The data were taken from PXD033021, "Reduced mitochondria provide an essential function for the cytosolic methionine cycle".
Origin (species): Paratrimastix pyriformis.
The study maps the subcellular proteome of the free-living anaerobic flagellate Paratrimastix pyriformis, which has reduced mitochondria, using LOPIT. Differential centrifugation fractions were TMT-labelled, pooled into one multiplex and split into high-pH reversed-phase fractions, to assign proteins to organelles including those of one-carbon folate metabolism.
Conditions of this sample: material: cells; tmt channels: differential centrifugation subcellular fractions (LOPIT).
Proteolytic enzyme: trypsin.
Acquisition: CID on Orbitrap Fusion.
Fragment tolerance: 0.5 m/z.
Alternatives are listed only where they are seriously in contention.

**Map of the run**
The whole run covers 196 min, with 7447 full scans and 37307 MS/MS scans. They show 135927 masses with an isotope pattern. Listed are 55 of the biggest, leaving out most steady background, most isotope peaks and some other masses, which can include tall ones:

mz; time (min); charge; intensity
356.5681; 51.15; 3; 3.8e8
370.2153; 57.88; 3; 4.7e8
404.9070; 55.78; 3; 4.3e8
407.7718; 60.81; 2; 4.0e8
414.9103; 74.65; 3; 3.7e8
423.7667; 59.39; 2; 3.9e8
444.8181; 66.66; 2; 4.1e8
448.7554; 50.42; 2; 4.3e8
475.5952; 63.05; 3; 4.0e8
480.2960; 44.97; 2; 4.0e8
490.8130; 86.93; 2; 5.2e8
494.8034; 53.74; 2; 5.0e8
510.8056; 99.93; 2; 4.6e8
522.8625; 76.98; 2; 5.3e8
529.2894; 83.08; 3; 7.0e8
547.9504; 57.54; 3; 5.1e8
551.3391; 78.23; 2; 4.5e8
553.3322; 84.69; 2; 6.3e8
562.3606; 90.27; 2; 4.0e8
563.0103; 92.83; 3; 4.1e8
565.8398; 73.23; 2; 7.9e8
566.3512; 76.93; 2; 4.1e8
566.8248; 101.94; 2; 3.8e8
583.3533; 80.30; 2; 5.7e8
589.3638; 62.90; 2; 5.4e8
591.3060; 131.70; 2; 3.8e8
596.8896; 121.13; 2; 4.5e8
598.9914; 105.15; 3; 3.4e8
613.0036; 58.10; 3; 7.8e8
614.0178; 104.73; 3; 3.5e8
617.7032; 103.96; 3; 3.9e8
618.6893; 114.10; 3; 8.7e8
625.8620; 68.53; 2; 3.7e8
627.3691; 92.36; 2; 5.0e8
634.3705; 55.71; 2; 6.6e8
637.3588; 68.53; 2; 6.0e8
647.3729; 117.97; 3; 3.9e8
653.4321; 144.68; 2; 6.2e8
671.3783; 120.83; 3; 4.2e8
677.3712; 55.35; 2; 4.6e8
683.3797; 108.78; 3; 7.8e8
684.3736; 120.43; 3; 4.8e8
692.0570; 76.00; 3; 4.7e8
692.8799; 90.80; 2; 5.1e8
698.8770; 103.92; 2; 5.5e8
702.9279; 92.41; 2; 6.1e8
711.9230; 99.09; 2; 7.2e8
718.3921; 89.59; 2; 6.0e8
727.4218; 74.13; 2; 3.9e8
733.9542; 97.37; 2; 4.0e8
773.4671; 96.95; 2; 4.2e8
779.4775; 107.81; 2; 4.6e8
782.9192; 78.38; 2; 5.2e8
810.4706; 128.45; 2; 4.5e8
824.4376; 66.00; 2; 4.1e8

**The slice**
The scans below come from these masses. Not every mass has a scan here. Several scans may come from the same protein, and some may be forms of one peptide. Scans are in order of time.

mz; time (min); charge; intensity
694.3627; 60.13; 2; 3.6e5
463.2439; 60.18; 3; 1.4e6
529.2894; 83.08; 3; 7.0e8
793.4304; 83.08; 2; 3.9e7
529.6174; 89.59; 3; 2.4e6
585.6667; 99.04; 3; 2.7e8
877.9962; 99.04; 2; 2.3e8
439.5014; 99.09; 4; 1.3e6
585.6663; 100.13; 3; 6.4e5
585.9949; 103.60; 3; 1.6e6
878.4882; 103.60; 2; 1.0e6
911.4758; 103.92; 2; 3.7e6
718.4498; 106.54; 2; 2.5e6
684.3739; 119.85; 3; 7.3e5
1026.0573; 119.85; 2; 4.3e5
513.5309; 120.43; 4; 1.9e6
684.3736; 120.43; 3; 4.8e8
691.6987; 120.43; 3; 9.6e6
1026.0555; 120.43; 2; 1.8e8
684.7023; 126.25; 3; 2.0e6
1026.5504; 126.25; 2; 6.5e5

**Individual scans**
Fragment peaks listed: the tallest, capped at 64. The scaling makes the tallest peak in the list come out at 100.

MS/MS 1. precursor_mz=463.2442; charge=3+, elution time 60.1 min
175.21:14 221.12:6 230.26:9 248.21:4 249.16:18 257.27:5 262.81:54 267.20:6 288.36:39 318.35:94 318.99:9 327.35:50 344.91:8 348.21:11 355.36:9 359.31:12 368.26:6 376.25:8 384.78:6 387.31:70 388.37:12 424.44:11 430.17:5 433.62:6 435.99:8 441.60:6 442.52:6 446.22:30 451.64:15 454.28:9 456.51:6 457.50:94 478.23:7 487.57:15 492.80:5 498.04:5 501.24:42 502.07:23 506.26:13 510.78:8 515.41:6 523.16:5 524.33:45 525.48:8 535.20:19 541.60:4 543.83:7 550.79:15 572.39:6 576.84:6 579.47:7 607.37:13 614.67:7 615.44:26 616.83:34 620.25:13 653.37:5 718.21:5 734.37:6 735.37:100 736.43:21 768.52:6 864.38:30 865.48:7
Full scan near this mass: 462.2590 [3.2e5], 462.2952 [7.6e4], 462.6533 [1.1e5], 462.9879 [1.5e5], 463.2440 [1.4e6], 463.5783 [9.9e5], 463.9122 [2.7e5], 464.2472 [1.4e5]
Possible sequences:
  [+229.1629]-EFNDEHVLR (99%)
From: 40S ribosomal protein S6 (PAPYR_10162, A0ABQ8UC79)
Ions assigned:
y1 175.21
y4²⁺ 262.81
y2 288.36
y5²⁺ 327.35
b1 or b4-H2O²⁺ 359.31
b4²⁺ 368.26
y6²⁺ 384.78
y3 387.31
y3 isotope 388.37
p-H2O³⁺ 457.50
a2 478.23
b6²⁺ 501.24
b2 506.26
y8²⁺ 515.41
y4 524.33
y4 isotope 525.48
b7²⁺ 550.79
b8²⁺ 607.37
b3 620.25
y5 653.37
b4 735.37
b4 isotope 736.43
y6 768.52
b5 864.38

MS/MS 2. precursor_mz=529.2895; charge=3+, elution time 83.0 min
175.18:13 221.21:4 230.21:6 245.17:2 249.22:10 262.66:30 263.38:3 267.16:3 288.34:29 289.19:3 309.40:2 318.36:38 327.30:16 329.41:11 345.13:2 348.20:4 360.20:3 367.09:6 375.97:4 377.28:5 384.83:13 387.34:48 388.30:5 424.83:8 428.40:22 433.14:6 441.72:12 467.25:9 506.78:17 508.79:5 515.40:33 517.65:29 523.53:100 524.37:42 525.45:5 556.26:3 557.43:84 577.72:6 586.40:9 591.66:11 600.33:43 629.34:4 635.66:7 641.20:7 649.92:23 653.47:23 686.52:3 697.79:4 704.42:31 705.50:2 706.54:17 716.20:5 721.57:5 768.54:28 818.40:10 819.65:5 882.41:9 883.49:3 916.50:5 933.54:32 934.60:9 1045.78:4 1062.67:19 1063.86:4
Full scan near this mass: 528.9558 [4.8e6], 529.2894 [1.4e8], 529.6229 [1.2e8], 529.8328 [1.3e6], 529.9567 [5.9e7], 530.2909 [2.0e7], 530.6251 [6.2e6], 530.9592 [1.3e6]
Relative to scan 1, this peptide measures about 198.14 Da heavier. Recurring here: scan 1's y3, y4, y4²⁺, y5, y5²⁺, y6, y6²⁺ and y8²⁺. Moved by the same mass, divided by the ion's charge: that scan's b2 to 704.42 (b4 here), b3 to 818.40 (b5 here), b4 to 933.54 (b6 here), b4²⁺ to 467.25 (b6²⁺ here), b5 to 1062.67 (b7 here).
Possible sequences:
  [+229.1629]-VVEFNDEHVLR (99%)
From: 40S ribosomal protein S6 (PAPYR_10162, A0ABQ8UC79)
Ions assigned:
y1 175.18
y4²⁺ 262.66
y2 288.34
y5-H2O²⁺ 318.36
y5²⁺ 327.30
b1 329.41
y6²⁺ 384.83
y3 387.34
y3 isotope 388.30
b2 428.40
y7²⁺ 441.72
b6²⁺ 467.25
y8²⁺ 515.40
p-H2O³⁺ 523.53
y4 524.37
y4 isotope 525.45
b3 557.43
b8-H2O²⁺ 591.66
b8²⁺ 600.33
y10²⁺ 629.34
b9²⁺ 649.92
y5 653.47
b4-H2O 686.52
b4 704.42
b4 isotope 705.50
b10²⁺ 706.54
y6 768.54
b5 818.40
y7 882.41
y7 isotope 883.49
b6-NH3 916.50
b6 933.54
b6 isotope 934.60
b7 1062.67
b7 isotope 1063.86

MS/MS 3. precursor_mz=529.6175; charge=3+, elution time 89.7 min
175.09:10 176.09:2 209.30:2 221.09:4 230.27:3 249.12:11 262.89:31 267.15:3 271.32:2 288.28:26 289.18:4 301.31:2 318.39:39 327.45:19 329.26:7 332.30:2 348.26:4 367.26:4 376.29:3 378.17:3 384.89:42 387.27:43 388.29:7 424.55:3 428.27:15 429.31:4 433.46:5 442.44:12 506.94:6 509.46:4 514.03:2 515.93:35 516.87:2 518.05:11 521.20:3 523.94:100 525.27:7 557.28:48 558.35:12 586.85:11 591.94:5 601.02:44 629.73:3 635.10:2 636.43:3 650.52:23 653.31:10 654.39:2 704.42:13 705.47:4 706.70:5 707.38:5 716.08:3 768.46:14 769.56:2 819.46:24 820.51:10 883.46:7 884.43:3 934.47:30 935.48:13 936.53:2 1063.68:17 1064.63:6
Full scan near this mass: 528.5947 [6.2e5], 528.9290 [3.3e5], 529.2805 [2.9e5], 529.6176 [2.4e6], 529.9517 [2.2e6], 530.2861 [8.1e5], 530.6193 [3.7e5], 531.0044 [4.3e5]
Relative to scan 2, the neutral mass is about 0.98 Da heavier. The peaks in common include scan 2's y2, y3, y4²⁺, y5, y5²⁺, y6, y6²⁺ and y10²⁺.
Possible sequences:
  [+229.1629]-VVEFN[+0.9840]DEHVLR (99%)
From: 40S ribosomal protein S6 (PAPYR_10162, A0ABQ8UC79)
Ions assigned:
y1 175.09
y4²⁺ 262.89
y2 288.28
a1 301.31
y5-H2O²⁺ 318.39
y5²⁺ 327.45
b1 329.26
y6²⁺ 384.89
y3 387.27
y3 isotope 388.29
b2 428.27
b2 isotope 429.31
y7²⁺ 442.44
y8²⁺ 515.93
p-H2O³⁺ 523.94
b3 557.28
b3 isotope 558.35
b8²⁺ 601.02
y10²⁺ 629.73
b9²⁺ 650.52
y5 653.31
y5 isotope 654.39
b4 704.42
b4 isotope 705.47
y6 768.46
y6 isotope 769.56
b5 819.46
b5 isotope 820.51
y7 883.46
y7 isotope 884.43
b6 934.47
b6 isotope 935.48

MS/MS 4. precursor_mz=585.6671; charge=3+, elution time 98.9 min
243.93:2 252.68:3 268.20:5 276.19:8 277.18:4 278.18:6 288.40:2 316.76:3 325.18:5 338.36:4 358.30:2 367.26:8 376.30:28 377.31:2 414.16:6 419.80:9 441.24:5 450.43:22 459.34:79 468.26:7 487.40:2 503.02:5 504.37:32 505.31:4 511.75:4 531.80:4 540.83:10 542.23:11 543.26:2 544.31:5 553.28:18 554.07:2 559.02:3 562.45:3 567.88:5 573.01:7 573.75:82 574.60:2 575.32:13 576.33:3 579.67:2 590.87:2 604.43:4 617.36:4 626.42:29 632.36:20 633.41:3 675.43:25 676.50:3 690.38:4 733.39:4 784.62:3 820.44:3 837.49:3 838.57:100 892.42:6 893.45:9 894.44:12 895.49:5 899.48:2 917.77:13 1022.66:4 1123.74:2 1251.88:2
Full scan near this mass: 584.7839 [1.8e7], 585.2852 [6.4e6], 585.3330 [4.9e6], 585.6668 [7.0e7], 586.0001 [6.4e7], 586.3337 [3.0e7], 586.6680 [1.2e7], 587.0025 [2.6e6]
Possible sequences:
  [+229.1629]-FNIAYPSTGAQK[+229.1629] (99%)
From: 40S ribosomal protein S6 (PAPYR_10162, A0ABQ8UC79)
Ions assigned:
y2²⁺ 252.68
y3²⁺ 288.40
y4²⁺ 316.76
y5²⁺ 367.26
y1 376.30
b5²⁺ 419.80
y7-H2O²⁺ 450.43
y7²⁺ 459.34
b6²⁺ 468.26
y2 504.37
y2 isotope 505.31
y8²⁺ 540.83
b8-H2O²⁺ 553.28
b8²⁺ 562.45
y3 575.32
b3 604.43
b10-H2O²⁺ 617.36
b10²⁺ 626.42
y4 632.36
y4 isotope 633.41
b4 675.43
b4 isotope 676.50
y5 733.39
b5 838.57
y7 917.77
b7 1022.66
b8 1123.74

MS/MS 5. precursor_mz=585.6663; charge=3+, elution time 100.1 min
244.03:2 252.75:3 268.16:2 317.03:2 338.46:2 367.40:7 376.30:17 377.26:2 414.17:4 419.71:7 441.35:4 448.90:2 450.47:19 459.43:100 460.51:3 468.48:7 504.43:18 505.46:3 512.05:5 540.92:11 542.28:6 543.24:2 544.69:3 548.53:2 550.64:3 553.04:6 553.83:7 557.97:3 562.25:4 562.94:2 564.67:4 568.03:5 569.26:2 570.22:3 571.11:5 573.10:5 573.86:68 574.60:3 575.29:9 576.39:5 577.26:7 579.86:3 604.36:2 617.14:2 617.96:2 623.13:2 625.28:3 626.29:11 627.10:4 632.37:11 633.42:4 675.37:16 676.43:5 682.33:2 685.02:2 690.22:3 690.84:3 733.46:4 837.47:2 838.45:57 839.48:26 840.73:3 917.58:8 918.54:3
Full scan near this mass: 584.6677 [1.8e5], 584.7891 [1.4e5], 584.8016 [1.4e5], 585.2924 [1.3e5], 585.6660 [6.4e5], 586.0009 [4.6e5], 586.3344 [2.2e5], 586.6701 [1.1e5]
The same precursor as scan 4. The peaks in common include scan 4's y1, y2, y3, y4, y5, y7, y7²⁺ and y8²⁺.
Possible sequences:
  [+229.1629]-FNIAYPSTGAQK[+229.1629] (99%)
From: 40S ribosomal protein S6 (PAPYR_10162, A0ABQ8UC79)
Ions assigned:
y1 376.30
y7-H2O²⁺ 450.47
y7²⁺ 459.43
y2 504.43
y2 isotope 505.46
y8²⁺ 540.92
y3 575.29
b3 604.36
b10²⁺ 626.29
y4 632.37
y4 isotope 633.42
b4 675.37
b4 isotope 676.43
y5 733.46
b5 838.45
b5 isotope 839.48
y7 917.58
y7 isotope 918.54

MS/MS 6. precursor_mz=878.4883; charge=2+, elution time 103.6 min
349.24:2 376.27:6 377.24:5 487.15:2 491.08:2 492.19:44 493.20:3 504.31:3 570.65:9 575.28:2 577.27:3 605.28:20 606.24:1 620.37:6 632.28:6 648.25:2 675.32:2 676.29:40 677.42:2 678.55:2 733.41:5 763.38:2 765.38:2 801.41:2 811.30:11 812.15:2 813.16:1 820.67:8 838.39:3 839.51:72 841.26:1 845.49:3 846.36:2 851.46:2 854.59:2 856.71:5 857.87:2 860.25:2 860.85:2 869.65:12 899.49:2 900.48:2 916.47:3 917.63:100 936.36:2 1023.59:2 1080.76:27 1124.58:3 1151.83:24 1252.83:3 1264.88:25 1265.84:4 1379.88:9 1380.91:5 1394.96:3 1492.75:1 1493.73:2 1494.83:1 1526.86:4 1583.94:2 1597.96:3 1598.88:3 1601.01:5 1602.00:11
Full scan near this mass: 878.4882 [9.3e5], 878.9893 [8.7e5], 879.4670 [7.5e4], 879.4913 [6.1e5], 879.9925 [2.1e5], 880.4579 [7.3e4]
Against scan 4, this peptide measures about 0.98 Da heavier. Shared peaks include scan 4's y1, y2, y3, y4, y5 and y7.
Possible sequences:
  [+229.1629]-FN[+0.9840]IAYPSTGAQK[+229.1629] (99%)
From: 40S ribosomal protein S6 (PAPYR_10162, A0ABQ8UC79)
Ions assigned:
y1 376.27
b2 492.19
b2 isotope 493.20
y2 504.31
y3 575.28
a3 577.27
b3 605.28
b3 isotope 606.24
y4 632.28
b4 676.29
b4 isotope 677.42
y5 733.41
a5 811.30
y6 820.67
b5 839.51
p-H2O²⁺ 869.65
y7-H2O 899.49
y7 917.63
b7 1023.59
y8 1080.76
b8 1124.58
y9 1151.83
b10 1252.83
y10 1264.88
y10 isotope 1265.84
y11 1379.88

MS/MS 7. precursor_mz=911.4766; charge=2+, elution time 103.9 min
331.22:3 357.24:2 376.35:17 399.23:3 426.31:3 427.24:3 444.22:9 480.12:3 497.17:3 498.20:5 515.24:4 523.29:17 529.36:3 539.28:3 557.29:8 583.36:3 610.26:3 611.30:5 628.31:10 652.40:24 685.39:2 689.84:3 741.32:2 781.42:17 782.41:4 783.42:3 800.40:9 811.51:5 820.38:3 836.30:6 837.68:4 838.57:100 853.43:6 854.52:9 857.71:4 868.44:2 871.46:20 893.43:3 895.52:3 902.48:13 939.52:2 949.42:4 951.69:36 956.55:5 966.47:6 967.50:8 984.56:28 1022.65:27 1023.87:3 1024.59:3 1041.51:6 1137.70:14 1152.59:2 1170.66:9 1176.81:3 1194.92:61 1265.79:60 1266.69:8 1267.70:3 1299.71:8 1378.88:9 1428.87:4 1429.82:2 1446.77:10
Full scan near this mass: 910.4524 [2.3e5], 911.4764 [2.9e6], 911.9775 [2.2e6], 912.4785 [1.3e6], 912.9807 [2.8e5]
Possible sequences:
  ISNEIAGDALGEEFK[+229.1629] (99%)
From: 40S ribosomal protein S6 (PAPYR_10162, A0ABQ8UC79)
Ions assigned:
y1 376.35
b4-H2O 426.31
b4 444.22
y2 523.29
a5 529.36
b5-H2O 539.28
b5 557.29
b6-H2O 610.26
b6-NH3 611.30
b6 628.31
y3 652.40
b7 685.39
y4 781.42
b8 800.40
y13²⁺ 811.51
y5 838.57
b9-H2O 853.43
b9-NH3 854.52
b9 871.46
p-H2O²⁺ 902.48
y6 951.69
a10 956.55
b10-H2O 966.47
b10-NH3 967.50
b10 984.56
y7 1022.65
b11-NH3 1024.59
b11 1041.51
y8 1137.70
b12-H2O 1152.59
b12 1170.66
y9-H2O 1176.81
y9 1194.92
y10 1265.79
y10 isotope 1266.69
b13 1299.71
y11 1378.88
b14-H2O 1428.87
b14 1446.77

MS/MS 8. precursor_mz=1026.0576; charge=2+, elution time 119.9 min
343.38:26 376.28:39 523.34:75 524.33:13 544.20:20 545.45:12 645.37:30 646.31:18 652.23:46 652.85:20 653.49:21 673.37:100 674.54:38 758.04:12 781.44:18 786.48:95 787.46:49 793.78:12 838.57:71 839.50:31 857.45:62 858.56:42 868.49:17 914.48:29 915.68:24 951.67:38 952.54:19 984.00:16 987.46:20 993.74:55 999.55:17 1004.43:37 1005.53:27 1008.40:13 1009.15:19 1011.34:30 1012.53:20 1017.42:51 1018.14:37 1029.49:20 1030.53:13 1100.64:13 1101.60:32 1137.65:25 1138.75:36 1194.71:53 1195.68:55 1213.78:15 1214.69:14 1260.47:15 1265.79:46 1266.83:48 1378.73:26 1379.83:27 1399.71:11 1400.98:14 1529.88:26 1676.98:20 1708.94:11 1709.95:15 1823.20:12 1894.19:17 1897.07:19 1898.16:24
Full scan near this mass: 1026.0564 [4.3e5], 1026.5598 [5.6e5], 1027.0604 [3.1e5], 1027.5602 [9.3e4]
Compared with scan 7, this peptide measures about 229.16 Da heavier. Shared peaks include scan 7's y3, y4, y5, y6, y8, y9, y10 and y11. Shifted by that mass: that scan's b4 to 673.37, b5 to 786.48, b6 to 857.45, b7 to 914.48, b8 to 1029.49.
Possible sequences:
  [+229.1629]-ISNEIAGDALGEEFK[+229.1629] (99%)
From: 40S ribosomal protein S6 (PAPYR_10162, A0ABQ8UC79)
Ions assigned:
b1 343.38
y1 376.28
y2 523.34
y2 isotope 524.33
b3 544.20
a4 645.37
y3 652.23
b4 673.37
b4 isotope 674.54
y4 781.44
b5 786.48
b5 isotope 787.46
y5 838.57
y5 isotope 839.50
b6 857.45
b6 isotope 858.56
b7 914.48
y6 951.67
y6 isotope 952.54
p-H2O²⁺ 1017.42
b8 1029.49
b8 isotope 1030.53
b9 1100.64
y8 1137.65
y9 1194.71
b10-H2O 1195.68
b10 1213.78
b10 isotope 1214.69
y10 1265.79
y11 1378.73
y11 isotope 1379.83
b12 1399.71
y14 1708.94

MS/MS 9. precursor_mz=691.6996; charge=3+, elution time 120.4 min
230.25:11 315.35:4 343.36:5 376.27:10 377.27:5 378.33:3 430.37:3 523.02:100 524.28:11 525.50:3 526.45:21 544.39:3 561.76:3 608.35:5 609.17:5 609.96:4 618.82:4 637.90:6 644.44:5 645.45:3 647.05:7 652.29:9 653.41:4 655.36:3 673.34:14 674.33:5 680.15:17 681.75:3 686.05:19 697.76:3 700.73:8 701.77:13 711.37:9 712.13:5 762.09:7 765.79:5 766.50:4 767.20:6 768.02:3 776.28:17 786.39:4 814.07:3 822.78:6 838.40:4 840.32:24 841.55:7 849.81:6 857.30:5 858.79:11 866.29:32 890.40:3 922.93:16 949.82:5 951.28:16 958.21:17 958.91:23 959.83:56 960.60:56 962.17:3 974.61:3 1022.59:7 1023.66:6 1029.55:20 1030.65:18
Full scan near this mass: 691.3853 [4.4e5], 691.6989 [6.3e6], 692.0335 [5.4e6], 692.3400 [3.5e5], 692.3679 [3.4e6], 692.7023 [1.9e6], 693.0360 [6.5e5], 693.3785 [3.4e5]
Relative to scan 8, this peptide measures about 21.98 Da heavier. Recurring here: scan 8's b3, b4, b5, y1, y2, y3, y5 and y6.
Possible sequences:
  [+229.1629]-ISNEIAGDALGEEFK[+229.1629], carrying a sodium ion in place of a proton (+21.982 Da) at an undetermined site (90%)
From: 40S ribosomal protein S6 (PAPYR_10162, A0ABQ8UC79)
Ions assigned:
b1 343.36
y1 376.27
b2 430.37
y2 523.02
b8²⁺ 526.45
b3 544.39
b9²⁺ 561.76
y10²⁺ 644.44
y3 652.29
y3 isotope 653.41
b4-H2O 655.36
b4 673.34
b4 isotope 674.33
p-H2O³⁺ 686.05
y11²⁺ 700.73
b12²⁺ 711.37
b13²⁺ 776.28
b5 786.39
y5 838.40
b6-NH3 or b14-H2O²⁺ 840.32
y14²⁺ 866.29
y6 951.28
y7 1022.59

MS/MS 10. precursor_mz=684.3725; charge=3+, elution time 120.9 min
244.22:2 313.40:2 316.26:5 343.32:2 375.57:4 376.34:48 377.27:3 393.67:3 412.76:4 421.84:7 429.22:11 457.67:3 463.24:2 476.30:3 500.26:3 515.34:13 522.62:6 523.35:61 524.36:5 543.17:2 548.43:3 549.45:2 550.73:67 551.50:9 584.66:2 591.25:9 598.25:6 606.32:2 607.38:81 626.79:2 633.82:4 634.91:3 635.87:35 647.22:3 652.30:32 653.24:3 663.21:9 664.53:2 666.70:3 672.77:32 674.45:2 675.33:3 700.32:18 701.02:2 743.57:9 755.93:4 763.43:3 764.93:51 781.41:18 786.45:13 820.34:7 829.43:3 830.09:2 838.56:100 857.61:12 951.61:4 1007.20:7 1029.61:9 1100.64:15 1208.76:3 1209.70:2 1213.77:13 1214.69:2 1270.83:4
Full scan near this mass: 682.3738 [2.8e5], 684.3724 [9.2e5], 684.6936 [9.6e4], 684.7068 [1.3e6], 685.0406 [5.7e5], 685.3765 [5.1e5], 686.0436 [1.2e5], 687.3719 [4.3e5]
The same neutral mass as scan 8, at another charge. Recurring here: scan 8's b9, b10, y1, y2, y3, y4, y5 and y6.
Possible sequences:
  [+229.1629]-ISNEIAGDALGEEFK[+229.1629] (99%)
From: 40S ribosomal protein S6 (PAPYR_10162, A0ABQ8UC79)
Ions assigned:
b1 343.32
y1 376.34
y1 isotope 377.27
b6²⁺ 429.22
y6²⁺ 476.30
b8²⁺ 515.34
y2 523.35
y2 isotope 524.36
b9²⁺ 550.73
b10²⁺ 607.38
b11²⁺ 635.87
y3 652.30
y3 isotope 653.24
b12²⁺ 700.32
b13-H2O²⁺ 755.93
y4-H2O 763.43
b13²⁺ 764.93
y4 781.41
b5 786.45
y5 838.56
b6 857.61
y6 951.61
b8 1029.61
b9 1100.64
b10 1213.77
b10 isotope 1214.69
b11 1270.83

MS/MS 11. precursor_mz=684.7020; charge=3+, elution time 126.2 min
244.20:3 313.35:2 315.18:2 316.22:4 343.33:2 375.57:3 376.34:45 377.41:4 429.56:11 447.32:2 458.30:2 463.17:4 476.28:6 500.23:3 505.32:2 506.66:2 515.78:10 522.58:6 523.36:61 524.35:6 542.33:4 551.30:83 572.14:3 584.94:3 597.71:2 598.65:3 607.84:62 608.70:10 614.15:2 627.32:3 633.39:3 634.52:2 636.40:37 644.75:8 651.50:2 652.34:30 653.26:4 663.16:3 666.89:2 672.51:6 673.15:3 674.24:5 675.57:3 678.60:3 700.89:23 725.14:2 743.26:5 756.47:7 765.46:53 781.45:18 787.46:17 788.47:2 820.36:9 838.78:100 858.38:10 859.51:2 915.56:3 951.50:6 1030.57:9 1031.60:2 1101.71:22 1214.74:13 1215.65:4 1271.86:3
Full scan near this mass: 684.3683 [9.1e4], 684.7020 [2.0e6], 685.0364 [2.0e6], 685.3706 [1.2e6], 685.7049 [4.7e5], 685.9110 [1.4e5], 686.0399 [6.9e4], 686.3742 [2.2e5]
Relative to scan 8, the neutral mass is about 0.98 Da heavier. Shared peaks include that scan's b1, y1, y2, y3, y4 and y6.
Possible sequences:
  [+229.1629]-ISN[+0.9840]EIAGDALGEEFK[+229.1629] (95%)
From: 40S ribosomal protein S6 (PAPYR_10162, A0ABQ8UC79)
Ions assigned:
b1 343.33
y1 376.34
y1 isotope 377.41
b7²⁺ 458.30
y6²⁺ 476.28
y2-H2O 505.32
b8²⁺ 515.78
y2 523.36
y2 isotope 524.35
b9-H2O²⁺ 542.33
b9²⁺ 551.30
b10²⁺ 607.84
y10²⁺ 633.39
b11²⁺ 636.40
y3 652.34
y3 isotope 653.26
b4 674.24
b12²⁺ 700.89
b13-H2O²⁺ 756.47
b13²⁺ 765.46
y4 781.45
b5 787.46
b5 isotope 788.47
y5-H2O 820.36
b14²⁺ or y5 838.78
b6 858.38
b6 isotope 859.51
b7 915.56
y6 951.50
b8 1030.57
b8 isotope 1031.60
b9 1101.71
b10 1214.74
b10 isotope 1215.65
b11 1271.86

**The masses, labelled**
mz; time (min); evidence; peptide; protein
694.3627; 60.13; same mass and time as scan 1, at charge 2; [+229.1629]-EFNDEHVLR; 40S ribosomal protein S6 (A0ABQ8UC79)
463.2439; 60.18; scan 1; [+229.1629]-EFNDEHVLR; 40S ribosomal protein S6 (A0ABQ8UC79)
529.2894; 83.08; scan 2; [+229.1629]-VVEFNDEHVLR; 40S ribosomal protein S6 (A0ABQ8UC79)
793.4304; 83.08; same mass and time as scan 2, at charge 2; [+229.1629]-VVEFNDEHVLR; 40S ribosomal protein S6 (A0ABQ8UC79)
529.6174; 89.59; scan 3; [+229.1629]-VVEFN[+0.9840]DEHVLR; 40S ribosomal protein S6 (A0ABQ8UC79)
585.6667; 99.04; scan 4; [+229.1629]-FNIAYPSTGAQK[+229.1629]; 40S ribosomal protein S6 (A0ABQ8UC79)
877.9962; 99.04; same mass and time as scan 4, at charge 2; [+229.1629]-FNIAYPSTGAQK[+229.1629]; 40S ribosomal protein S6 (A0ABQ8UC79)
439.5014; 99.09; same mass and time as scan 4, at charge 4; [+229.1629]-FNIAYPSTGAQK[+229.1629]; 40S ribosomal protein S6 (A0ABQ8UC79)
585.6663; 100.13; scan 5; [+229.1629]-FNIAYPSTGAQK[+229.1629]; 40S ribosomal protein S6 (A0ABQ8UC79)
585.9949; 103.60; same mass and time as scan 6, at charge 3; [+229.1629]-FN[+0.9840]IAYPSTGAQK[+229.1629]; 40S ribosomal protein S6 (A0ABQ8UC79)
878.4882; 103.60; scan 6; [+229.1629]-FN[+0.9840]IAYPSTGAQK[+229.1629]; 40S ribosomal protein S6 (A0ABQ8UC79)
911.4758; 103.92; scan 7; ISNEIAGDALGEEFK[+229.1629]; 40S ribosomal protein S6 (A0ABQ8UC79)
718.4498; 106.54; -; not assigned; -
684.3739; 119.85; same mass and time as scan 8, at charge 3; [+229.1629]-ISNEIAGDALGEEFK[+229.1629]; 40S ribosomal protein S6 (A0ABQ8UC79)
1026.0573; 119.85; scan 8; [+229.1629]-ISNEIAGDALGEEFK[+229.1629]; 40S ribosomal protein S6 (A0ABQ8UC79)
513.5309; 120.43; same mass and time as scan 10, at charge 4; [+229.1629]-ISNEIAGDALGEEFK[+229.1629]; 40S ribosomal protein S6 (A0ABQ8UC79)
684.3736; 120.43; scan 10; [+229.1629]-ISNEIAGDALGEEFK[+229.1629]; 40S ribosomal protein S6 (A0ABQ8UC79)
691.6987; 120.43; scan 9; [+229.1629]-ISNEIAGDALGEEFK[+229.1629] with a sodium ion in place of a proton (+21.982 Da); the site is not settled; 40S ribosomal protein S6 (A0ABQ8UC79)
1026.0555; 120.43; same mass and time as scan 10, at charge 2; [+229.1629]-ISNEIAGDALGEEFK[+229.1629]; 40S ribosomal protein S6 (A0ABQ8UC79)
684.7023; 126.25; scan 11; [+229.1629]-ISN[+0.9840]EIAGDALGEEFK[+229.1629]; 40S ribosomal protein S6 (A0ABQ8UC79)
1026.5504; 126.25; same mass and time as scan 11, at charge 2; [+229.1629]-ISN[+0.9840]EIAGDALGEEFK[+229.1629]; 40S ribosomal protein S6 (A0ABQ8UC79)

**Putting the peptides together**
- Scans 1, 2, 3, 4, 5, 6, 7, 8, 9, 10 and 11: 4 peptides of 40S ribosomal protein S6 (PAPYR_10162, A0ABQ8UC79). These scans cover residues 3-25 and 32-46 of its 234 residues.